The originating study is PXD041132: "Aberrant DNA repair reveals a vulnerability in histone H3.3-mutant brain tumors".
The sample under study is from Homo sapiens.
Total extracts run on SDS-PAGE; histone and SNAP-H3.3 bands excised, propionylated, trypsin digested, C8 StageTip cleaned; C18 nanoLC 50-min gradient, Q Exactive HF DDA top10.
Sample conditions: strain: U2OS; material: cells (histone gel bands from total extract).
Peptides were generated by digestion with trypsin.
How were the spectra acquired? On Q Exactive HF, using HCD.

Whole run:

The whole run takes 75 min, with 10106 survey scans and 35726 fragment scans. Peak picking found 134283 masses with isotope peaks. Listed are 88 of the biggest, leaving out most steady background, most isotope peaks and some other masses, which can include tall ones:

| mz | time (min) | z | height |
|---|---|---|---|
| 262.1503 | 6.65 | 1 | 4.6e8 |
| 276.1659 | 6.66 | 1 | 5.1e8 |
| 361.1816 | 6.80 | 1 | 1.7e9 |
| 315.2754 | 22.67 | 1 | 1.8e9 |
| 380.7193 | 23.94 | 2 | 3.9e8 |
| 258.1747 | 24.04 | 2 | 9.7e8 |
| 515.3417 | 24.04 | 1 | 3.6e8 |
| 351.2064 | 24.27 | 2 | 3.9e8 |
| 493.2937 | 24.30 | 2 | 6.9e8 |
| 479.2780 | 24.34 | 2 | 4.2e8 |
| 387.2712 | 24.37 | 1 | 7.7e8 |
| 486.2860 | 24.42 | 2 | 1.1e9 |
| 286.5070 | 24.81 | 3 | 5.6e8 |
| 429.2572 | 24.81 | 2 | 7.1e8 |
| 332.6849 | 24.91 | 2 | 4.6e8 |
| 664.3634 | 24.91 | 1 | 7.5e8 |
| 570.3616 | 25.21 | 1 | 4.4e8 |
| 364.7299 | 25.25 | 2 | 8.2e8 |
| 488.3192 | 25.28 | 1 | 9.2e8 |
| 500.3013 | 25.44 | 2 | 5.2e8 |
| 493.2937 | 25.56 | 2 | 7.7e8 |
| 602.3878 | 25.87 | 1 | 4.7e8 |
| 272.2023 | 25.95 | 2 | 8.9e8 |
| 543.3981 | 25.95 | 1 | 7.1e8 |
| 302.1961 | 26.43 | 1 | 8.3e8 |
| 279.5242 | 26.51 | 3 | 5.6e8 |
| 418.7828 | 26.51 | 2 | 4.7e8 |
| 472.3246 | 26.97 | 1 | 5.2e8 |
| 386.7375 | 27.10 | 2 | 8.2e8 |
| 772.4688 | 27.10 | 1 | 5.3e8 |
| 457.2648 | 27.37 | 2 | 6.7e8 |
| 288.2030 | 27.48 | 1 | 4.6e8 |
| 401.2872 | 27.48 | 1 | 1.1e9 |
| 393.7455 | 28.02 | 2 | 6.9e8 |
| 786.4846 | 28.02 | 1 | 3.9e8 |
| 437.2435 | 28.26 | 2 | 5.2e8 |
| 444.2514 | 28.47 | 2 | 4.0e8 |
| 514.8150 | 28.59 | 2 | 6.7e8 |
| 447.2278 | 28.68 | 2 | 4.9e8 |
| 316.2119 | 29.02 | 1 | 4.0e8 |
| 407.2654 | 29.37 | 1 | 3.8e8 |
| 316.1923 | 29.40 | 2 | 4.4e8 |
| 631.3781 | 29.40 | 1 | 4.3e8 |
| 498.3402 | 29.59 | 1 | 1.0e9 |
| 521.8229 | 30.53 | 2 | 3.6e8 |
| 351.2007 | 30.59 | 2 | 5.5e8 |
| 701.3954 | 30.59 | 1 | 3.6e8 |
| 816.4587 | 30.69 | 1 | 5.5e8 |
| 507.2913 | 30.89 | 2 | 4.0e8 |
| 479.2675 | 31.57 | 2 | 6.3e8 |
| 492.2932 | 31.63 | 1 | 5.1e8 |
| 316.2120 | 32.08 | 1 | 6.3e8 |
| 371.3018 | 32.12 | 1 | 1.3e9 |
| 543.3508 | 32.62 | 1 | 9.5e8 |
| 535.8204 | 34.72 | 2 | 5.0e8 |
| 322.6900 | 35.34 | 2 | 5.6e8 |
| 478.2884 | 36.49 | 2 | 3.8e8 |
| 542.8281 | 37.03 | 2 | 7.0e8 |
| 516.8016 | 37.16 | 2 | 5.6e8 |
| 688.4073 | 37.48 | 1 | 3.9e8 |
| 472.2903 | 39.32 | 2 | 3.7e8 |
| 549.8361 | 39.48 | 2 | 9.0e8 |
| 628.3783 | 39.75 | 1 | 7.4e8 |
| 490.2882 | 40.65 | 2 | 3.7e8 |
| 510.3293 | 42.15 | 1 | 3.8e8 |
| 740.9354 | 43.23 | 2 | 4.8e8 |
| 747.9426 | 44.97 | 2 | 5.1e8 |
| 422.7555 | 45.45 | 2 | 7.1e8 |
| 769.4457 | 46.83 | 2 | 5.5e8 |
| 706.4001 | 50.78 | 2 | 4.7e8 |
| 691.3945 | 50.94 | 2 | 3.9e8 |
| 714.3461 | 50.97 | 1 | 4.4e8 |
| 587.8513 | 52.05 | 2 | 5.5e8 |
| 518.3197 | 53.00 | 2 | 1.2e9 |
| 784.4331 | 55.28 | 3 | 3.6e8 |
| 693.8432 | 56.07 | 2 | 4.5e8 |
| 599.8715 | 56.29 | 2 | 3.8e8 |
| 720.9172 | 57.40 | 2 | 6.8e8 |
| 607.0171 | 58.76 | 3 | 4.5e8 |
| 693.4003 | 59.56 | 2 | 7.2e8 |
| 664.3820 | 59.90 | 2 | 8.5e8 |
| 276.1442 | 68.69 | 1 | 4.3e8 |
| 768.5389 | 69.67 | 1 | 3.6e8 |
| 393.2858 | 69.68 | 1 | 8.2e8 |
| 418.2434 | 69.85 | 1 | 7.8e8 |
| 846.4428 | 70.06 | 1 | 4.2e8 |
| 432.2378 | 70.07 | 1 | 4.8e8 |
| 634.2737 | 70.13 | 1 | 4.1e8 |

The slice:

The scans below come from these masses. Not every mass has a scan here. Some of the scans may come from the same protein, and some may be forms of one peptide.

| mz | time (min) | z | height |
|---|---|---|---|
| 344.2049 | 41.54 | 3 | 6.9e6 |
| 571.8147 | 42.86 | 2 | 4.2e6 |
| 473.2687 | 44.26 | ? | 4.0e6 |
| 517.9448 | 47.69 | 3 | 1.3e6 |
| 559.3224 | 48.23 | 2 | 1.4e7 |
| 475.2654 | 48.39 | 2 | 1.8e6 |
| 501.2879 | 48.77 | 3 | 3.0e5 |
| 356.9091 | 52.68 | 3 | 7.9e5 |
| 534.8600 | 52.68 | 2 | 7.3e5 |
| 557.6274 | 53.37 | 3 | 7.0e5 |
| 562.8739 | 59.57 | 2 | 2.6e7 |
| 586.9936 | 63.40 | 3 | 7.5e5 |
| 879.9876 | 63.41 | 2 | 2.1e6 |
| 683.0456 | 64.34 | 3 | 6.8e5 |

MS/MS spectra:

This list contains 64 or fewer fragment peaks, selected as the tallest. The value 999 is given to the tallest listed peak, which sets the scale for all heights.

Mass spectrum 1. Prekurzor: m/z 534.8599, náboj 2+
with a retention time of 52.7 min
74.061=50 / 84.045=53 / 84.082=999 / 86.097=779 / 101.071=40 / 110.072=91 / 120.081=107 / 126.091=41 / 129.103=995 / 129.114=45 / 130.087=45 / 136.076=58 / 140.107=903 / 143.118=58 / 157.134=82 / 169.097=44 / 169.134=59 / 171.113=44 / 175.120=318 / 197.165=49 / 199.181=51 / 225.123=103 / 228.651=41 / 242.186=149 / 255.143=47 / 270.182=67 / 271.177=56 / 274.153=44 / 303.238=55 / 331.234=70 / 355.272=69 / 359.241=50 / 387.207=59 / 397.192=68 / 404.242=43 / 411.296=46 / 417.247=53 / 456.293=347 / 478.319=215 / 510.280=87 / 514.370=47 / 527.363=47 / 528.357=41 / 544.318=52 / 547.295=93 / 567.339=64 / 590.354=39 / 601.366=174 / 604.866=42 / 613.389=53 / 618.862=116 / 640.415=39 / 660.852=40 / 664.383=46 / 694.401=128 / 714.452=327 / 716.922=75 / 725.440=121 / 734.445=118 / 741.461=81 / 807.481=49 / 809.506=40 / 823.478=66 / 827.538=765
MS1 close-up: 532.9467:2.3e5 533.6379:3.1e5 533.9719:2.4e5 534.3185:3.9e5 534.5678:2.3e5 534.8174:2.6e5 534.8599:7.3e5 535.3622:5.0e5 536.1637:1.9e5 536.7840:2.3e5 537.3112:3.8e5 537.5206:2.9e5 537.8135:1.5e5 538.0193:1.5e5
Ion assignments: y1 = 175.120, y3 = 417.247, y4 = 601.366, y5 = 714.452, y6 = 827.538, y7^2 = 478.319, b2 = 242.186, b3 = 355.272, int LLK(+56.03) = 411.296, imm(E-18) = 84.045, imm(K-17) = 84.082, imm(L/I) = 86.097, imm(R) = 129.114
Possible peptides:
#1 LKLLK(+56.03)LER - fairly confident

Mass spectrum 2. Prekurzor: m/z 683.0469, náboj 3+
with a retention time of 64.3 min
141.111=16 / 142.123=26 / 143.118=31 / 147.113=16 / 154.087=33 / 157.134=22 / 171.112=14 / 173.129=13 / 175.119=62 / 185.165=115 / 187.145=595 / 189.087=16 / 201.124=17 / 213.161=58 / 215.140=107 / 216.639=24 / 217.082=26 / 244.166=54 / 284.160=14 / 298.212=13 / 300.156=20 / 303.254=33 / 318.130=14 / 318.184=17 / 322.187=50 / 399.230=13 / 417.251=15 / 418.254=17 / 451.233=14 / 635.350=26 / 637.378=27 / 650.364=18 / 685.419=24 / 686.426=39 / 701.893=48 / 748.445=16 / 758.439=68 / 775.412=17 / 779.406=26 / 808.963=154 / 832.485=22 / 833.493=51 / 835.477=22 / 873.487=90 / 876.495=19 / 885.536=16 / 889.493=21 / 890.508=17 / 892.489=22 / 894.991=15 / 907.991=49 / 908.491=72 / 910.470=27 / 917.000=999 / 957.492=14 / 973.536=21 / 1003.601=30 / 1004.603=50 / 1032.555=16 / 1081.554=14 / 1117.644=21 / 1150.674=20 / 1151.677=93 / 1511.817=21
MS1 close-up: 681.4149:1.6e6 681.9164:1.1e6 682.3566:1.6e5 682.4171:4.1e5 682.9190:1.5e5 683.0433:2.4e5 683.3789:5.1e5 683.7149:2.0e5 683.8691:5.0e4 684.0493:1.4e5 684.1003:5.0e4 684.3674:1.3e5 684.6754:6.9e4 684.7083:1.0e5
Ion assignments: y1 = 175.119, y2 = 322.187, y3 = 451.233, y4 = 635.350, y4^2 = 318.184, y5 = 748.445, y6 = 876.495, y8 = 1117.644, y9^2 = 637.378, y10^2 = 701.893, y11^2 = 758.439, y12^2 = 808.963, y13^2 = 873.487, y14^2 = 917.000, y15^2 = 973.536, b2 = 215.140, y14-18^2 = 907.991, y14-17^2 = 908.491, b3-18 = 284.160, a2 = 187.145, int IS-28 = 173.129, int SE-28 = 189.087, int IS = 201.124, int SE = 217.082, int LK(+56.03) = 298.212, int SET = 318.130
Possible peptides:
#1 TISETIERLQQLK(+56.03)EFR - fairly confident

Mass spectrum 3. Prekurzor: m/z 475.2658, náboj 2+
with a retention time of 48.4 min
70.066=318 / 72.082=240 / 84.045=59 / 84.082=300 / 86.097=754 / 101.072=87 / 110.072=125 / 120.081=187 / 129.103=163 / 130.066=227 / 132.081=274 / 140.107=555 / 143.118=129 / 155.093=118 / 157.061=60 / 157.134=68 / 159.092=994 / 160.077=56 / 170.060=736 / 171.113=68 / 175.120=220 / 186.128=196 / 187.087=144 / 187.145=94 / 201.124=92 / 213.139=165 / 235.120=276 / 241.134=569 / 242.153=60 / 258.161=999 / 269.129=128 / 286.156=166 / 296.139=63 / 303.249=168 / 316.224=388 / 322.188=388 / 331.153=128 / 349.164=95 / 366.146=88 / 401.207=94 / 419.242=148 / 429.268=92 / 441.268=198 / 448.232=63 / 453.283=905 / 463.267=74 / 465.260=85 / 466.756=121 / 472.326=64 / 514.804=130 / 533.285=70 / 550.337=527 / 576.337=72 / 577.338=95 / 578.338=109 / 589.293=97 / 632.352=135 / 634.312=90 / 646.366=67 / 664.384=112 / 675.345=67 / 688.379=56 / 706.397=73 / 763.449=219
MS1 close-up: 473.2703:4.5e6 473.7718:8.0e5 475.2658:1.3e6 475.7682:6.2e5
Ion assignments: y2 = 316.224, y3 = 453.283, y4 = 550.337, y5 = 664.384, y6 = 763.449, b2 = 286.156, b5 = 634.312, b6-17^2 = 401.207, a2 = 258.161, parent-17^2 = 466.756, int PH = 235.120, int HK(+56.03) = 322.188, int NPH = 349.164, int PHK(+56.03) = 419.242, int VNPH = 448.232, int NPHK(+56.03) = 533.285, imm(P) = 70.066, imm(V) = 72.082, imm(L/I) = 86.097, imm(H) = 110.072, imm(W) = 159.092
Possible peptides:
#1 WVNPHK(+56.03)L - fairly confident

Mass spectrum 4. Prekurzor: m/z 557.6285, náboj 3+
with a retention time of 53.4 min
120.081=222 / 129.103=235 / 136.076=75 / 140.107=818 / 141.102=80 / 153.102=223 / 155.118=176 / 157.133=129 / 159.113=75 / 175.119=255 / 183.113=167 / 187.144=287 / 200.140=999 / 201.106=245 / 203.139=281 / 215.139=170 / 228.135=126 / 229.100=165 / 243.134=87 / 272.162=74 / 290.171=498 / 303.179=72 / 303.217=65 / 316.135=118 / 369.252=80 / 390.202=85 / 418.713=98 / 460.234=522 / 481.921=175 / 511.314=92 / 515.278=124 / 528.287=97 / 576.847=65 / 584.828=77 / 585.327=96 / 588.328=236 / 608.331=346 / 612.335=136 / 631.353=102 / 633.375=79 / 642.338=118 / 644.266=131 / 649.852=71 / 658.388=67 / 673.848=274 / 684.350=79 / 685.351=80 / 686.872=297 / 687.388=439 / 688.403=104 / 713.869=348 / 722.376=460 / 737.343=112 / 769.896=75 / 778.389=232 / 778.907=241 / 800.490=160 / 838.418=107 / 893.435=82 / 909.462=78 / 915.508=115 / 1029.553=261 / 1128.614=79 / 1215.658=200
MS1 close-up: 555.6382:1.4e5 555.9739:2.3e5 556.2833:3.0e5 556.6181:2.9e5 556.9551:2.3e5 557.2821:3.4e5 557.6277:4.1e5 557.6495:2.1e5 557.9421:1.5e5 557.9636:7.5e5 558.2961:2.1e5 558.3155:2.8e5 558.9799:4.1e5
Ion assignments: y1 = 175.119, y4 = 460.234, y5 = 588.328, y6 = 687.388, y7 = 800.490, y8 = 915.508, y9 = 1029.553, y9^2 = 515.278, y10 = 1128.614, y11 = 1215.658, y11^2 = 608.331, y12^2 = 673.848, y13^2 = 722.376, y13^3 = 481.921, y14^2 = 778.907, b2 = 228.135, b6 = 642.338, y13-17^2 = 713.869, a2 = 200.140, int PM-28 = 201.106, int PM = 229.100, int PMS = 316.135, int PMSVND = 644.266
Possible peptides:
#1 NIPMSVNDIVKPGMR - confident

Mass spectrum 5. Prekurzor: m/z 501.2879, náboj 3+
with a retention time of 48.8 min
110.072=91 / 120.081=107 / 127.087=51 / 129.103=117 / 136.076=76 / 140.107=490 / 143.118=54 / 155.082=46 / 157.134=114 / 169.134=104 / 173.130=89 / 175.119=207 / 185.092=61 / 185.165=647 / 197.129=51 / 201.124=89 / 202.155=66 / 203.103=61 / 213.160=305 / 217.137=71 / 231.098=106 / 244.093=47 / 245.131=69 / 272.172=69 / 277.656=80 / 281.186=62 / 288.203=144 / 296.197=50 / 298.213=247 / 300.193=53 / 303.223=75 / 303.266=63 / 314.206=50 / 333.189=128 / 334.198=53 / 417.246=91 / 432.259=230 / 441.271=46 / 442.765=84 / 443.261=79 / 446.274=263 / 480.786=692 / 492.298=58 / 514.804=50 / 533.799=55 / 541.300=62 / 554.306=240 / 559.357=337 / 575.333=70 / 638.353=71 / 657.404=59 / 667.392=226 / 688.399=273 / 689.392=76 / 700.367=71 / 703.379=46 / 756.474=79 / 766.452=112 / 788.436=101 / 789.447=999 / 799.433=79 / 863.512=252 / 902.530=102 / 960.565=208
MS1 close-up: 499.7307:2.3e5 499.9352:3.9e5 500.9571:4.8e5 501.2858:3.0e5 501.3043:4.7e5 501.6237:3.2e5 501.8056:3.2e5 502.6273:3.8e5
Ion assignments: y1 = 175.119, y2 = 288.203, y3 = 417.246, y4 = 554.306, y4^2 = 277.656, y5 = 667.392, y5^2 = 334.198, y6 = 766.452, y7 = 863.512, y7^2 = 432.259, y8 = 960.565, y8^2 = 480.786, b2 = 298.213, b4 = 541.300, b5 = 638.353, b2-17 = 281.186, imm(H) = 110.072
Possible peptides:
#1 LK(+56.03)QDPPVIHELR picked at isotope +1 - fairly confident

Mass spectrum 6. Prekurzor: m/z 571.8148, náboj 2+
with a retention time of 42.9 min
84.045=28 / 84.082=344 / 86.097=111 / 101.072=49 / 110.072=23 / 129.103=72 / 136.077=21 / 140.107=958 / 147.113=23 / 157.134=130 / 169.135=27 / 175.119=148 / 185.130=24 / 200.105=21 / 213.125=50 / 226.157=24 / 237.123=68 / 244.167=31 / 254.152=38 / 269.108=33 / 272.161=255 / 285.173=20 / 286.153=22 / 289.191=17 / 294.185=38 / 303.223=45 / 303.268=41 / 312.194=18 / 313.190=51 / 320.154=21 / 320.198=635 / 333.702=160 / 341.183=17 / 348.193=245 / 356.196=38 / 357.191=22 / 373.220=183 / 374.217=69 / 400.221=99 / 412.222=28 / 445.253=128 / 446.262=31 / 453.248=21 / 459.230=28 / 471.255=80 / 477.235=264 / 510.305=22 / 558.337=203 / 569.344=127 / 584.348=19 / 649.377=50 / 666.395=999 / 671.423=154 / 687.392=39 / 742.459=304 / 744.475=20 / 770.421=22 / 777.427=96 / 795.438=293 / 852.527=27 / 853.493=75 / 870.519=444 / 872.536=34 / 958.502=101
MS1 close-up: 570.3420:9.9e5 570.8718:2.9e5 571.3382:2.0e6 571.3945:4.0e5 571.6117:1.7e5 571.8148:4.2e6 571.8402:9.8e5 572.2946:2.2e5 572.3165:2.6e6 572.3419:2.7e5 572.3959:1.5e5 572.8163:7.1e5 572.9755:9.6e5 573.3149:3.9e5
Ion assignments: y1 = 175.119, y3 = 373.220, y5 = 569.344, y5^2 = 285.173, y6 = 666.395, y6^2 = 333.702, y7 = 795.438, y8 = 958.502, b2 = 348.193, b3 = 477.235, y3-17 = 356.196, y7-18 = 777.427, b3-18 = 459.230, a1 = 157.134, a2 = 320.198, imm(E-18) = 84.045, imm(Y) = 136.077
Possible peptides:
#1 K(+56.03)YEPPVPTR - fairly confident

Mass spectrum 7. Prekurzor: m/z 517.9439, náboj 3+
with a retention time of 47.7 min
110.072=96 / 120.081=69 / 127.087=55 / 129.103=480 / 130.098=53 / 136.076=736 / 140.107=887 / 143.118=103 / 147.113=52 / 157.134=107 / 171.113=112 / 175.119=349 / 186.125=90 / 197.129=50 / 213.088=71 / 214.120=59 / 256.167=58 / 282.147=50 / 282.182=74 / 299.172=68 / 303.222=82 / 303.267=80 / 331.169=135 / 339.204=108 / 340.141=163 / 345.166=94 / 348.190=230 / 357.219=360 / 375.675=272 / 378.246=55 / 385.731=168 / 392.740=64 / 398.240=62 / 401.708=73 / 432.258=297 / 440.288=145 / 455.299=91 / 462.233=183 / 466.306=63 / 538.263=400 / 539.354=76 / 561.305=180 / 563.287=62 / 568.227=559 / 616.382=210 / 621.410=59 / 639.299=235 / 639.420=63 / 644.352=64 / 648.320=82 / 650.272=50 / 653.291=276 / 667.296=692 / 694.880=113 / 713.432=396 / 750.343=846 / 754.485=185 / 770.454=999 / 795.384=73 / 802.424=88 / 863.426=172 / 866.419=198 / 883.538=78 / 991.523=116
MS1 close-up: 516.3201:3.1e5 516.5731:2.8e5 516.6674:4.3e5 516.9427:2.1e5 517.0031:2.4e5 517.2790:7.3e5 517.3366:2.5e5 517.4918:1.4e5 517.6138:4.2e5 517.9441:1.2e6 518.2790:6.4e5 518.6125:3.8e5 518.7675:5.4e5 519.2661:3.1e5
Ion assignments: y1 = 175.119, y4 = 538.263, y5 = 653.291, y6 = 750.343, y6^2 = 375.675, y7 = 863.426, y8 = 991.523, y11^2 = 694.880, b2 = 348.190, b3 = 462.233, b4 = 561.305, b2-17 = 331.169, b6-18^2 = 392.740, int K(+56.03)NV = 398.240, int NVKL = 455.299, imm(Y) = 136.076
Possible peptides:
#1 YK(+56.03)NVKLPDAYER - fairly confident

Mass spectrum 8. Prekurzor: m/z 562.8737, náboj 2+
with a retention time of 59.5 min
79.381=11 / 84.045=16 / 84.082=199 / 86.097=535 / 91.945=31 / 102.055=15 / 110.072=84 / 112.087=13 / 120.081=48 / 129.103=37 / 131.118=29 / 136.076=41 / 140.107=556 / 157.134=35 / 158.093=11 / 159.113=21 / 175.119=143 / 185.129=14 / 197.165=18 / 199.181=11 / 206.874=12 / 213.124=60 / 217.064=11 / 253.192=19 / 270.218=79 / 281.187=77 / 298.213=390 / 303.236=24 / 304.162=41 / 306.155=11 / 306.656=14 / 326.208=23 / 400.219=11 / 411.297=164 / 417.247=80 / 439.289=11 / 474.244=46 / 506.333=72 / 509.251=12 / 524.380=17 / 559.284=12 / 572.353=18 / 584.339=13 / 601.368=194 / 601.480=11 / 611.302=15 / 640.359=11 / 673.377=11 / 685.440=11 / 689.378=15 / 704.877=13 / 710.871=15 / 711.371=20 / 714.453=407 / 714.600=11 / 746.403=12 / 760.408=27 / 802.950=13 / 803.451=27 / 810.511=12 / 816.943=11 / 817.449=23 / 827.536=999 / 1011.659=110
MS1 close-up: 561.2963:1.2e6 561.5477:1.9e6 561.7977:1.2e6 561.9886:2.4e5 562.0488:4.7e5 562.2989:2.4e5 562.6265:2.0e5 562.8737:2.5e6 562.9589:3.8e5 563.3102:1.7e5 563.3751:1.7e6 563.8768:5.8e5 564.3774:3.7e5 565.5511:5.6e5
Relative to scan 1, this peptide measures about 56.03 Da heavier. The peaks in common include that scan's y1, y3, y4, y5 and y6. Moved by the same mass, divided by the ion's charge: scan 1's b2 to 298.213, b3 to 411.297, y7^2 to 506.333.
Ion assignments: y1 = 175.119, y2 = 304.162, y3 = 417.247, y4 = 601.368, y5 = 714.453, y6 = 827.536, y7 = 1011.659, y7^2 = 506.333, b2 = 298.213, b3 = 411.297, b4 = 524.380, y1-17 = 158.093, y3-17 = 400.219, y4-17 = 584.339, y6-17 = 810.511, b2-17 = 281.187, a2 = 270.218, imm(E-18) = 84.045, imm(L/I) = 86.097, imm(E) = 102.055, imm(R-17) = 112.087
Possible peptides:
#1 LK(+56.03)LLK(+56.03)LER - fairly confident

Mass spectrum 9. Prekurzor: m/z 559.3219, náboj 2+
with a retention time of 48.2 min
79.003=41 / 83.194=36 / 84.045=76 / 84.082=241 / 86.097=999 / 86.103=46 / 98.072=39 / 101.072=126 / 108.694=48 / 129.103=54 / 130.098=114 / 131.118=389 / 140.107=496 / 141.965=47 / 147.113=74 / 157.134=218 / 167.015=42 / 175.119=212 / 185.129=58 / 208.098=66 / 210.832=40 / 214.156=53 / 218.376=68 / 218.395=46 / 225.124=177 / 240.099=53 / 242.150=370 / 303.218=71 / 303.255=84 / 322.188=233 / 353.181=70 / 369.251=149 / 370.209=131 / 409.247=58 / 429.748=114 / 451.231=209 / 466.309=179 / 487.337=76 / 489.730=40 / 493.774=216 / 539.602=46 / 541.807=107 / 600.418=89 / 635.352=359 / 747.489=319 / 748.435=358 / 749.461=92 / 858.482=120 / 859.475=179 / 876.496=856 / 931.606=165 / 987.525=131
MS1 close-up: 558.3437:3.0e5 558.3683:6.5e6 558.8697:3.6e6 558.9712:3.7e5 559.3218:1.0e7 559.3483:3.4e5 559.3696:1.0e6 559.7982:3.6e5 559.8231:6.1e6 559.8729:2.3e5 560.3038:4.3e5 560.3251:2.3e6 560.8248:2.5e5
Against scan 2, this peptide measures about 929.49 Da lighter. The peaks in common include that scan's y1, y2, y3, y4, y5 and y6.
Ion assignments: y1 = 175.119, y2 = 322.188, y3 = 451.231, y4 = 635.352, y5 = 748.435, y6 = 876.496, b2 = 242.150, b3 = 370.209, y6-18 = 858.482, y6-17 = 859.475, y6-18^2 = 429.748, y7-17 = 987.525, y7-18^2 = 493.774, b2-17 = 225.124, b3-17 = 353.181, a2 = 214.156, imm(E-18) = 84.045, imm(L/I) = 86.097, imm(Q) = 101.072
Possible peptides:
#1 LQQLK(+56.03)EFR - fairly confident

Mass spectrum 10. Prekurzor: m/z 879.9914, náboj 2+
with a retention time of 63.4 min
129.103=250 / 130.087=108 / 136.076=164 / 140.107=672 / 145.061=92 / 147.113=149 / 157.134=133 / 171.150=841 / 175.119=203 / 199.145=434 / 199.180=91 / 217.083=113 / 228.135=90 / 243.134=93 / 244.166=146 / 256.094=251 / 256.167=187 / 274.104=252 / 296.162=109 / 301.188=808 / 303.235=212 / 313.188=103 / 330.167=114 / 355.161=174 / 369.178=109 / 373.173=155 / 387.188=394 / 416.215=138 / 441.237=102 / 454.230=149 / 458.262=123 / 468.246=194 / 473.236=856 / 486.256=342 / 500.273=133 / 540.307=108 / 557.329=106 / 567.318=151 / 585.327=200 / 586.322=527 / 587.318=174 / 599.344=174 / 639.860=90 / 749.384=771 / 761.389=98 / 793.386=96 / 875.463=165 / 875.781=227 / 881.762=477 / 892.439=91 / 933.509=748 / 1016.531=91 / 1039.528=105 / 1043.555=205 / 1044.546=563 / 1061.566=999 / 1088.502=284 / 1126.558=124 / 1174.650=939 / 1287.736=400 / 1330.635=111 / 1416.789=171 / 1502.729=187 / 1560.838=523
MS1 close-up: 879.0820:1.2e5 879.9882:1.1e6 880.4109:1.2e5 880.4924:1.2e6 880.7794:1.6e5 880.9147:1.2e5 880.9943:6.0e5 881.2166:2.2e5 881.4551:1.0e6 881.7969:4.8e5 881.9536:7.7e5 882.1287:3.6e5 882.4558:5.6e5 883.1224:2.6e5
Ion assignments: y1 = 147.113, y2 = 244.166, y3 = 301.188, y4 = 416.215, y5 = 473.236, y6 = 586.322, y7 = 749.384, y8 = 933.509, y9 = 1061.566, y10 = 1174.650, y11 = 1287.736, y12 = 1416.789, y14 = 1560.838, b2 = 199.145, b3 = 256.167, b6 = 585.327, y1-18 = 129.103, y1-17 = 130.087, y9-18 = 1043.555, y9-17 = 1044.546, b5-18 = 454.230, b6-18 = 567.318, a2 = 171.150, a6 = 557.329, int GS = 145.061, int SE = 217.083, int EL = 243.134, int GSE-18 = 256.094, int GSE = 274.104, int QK(+56.03) = 313.188, int SEL = 330.167, int VGSE = 373.173, int GSEL = 387.188, imm(Y) = 136.076
Possible peptides:
#1 VVGSELIQK(+56.03)YLGDGPK - fairly confident

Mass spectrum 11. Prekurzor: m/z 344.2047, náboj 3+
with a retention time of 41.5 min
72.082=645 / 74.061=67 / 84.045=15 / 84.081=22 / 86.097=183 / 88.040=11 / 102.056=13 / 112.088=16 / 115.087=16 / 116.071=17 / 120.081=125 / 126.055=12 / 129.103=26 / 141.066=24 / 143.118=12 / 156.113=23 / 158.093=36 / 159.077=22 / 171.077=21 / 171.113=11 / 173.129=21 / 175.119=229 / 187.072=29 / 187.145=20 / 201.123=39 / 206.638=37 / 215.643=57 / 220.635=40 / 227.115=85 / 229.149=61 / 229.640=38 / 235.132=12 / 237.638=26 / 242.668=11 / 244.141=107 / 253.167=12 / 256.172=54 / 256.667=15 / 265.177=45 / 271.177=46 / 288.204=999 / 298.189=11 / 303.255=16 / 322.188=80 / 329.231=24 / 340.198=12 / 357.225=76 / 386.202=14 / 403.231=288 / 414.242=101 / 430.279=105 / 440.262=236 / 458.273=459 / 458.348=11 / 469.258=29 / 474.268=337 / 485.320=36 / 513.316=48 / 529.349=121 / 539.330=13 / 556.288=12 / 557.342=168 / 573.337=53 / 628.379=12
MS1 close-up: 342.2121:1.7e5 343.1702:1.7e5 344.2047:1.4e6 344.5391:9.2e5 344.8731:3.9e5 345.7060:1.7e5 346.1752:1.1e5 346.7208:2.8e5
Ion assignments: y1 = 175.119, y2 = 288.204, y3 = 403.231, y4 = 474.268, y4^2 = 237.638, y5 = 573.337, b2 = 244.141, b3 = 357.225, b4 = 458.273, b4^2 = 229.640, b5 = 557.342, b6 = 628.379, y1-17 = 158.093, y2-17 = 271.177, y3-17 = 386.202, b2-17 = 227.115, b3-17 = 340.198, b4-18 = 440.262, b4-18^2 = 220.635, b5-18 = 539.330, a3 = 329.231, a4 = 430.279, a5 = 529.349, int VA-28 = 143.118, int AD-28 = 159.077, int VA = 171.113, int TV-28 = 173.129, int AD = 187.072, int TV = 201.123, imm(V) = 72.082, imm(T) = 74.061, imm(L/I) = 86.097, imm(D) = 88.040, imm(R-17) = 112.088
Possible peptides:
#1 SRLTVADIR - confident

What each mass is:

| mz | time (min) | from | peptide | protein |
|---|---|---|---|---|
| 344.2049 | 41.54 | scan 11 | SRLTVADIR | G6PD |
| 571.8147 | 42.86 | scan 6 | K(+56.03)YEPPVPTR | PSMC1 |
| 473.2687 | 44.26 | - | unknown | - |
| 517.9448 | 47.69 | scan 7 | YK(+56.03)NVKLPDAYER | G6PD |
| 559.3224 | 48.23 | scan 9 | LQQLK(+56.03)EFR | TARS1 |
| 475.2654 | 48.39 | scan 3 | WVNPHK(+56.03)L | G6PD |
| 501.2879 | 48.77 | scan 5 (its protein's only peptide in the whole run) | LK(+56.03)QDPPVIHELR picked at isotope +1 | DNAJB4 (rests on one peptide) |
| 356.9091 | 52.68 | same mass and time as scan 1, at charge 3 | LKLLK(+56.03)LER | PSMC1 |
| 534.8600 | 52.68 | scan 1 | LKLLK(+56.03)LER | PSMC1 |
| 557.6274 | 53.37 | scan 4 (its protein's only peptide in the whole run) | NIPMSVNDIVKPGMR | DNAJB4 (rests on one peptide) |
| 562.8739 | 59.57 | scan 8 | LK(+56.03)LLK(+56.03)LER | PSMC1 |
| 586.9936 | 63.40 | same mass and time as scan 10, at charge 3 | VVGSELIQK(+56.03)YLGDGPK | PSMC1 |
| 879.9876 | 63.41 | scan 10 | VVGSELIQK(+56.03)YLGDGPK | PSMC1 |
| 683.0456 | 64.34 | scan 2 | TISETIERLQQLK(+56.03)EFR | TARS1 |

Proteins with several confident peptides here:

- Scans 1, 6, 8 and 10: 3 peptides of 26S proteasome regulatory subunit 4 (PSMC1, P62191). These scans cover residues 24-32, 60-67 and 250-265 of its 440 residues.
- Scans 2 and 9: 2 peptides of Threonine--tRNA ligase 1, cytoplasmic (TARS1, P26639). These scans cover residues 700-715 of its 723 residues.
- Scans 3, 7 and 11: 3 peptides of Glucose-6-phosphate 1-dehydrogenase (G6PD, P11413). These scans cover residues 73-81, 428-439 and 509-515 of its 515 residues.
- Scans 4 and 5: 2 peptides of DnaJ homolog subfamily B member 4 (DNAJB4, Q9UDY4). These scans cover residues 154-165 and 276-290 of its 337 residues.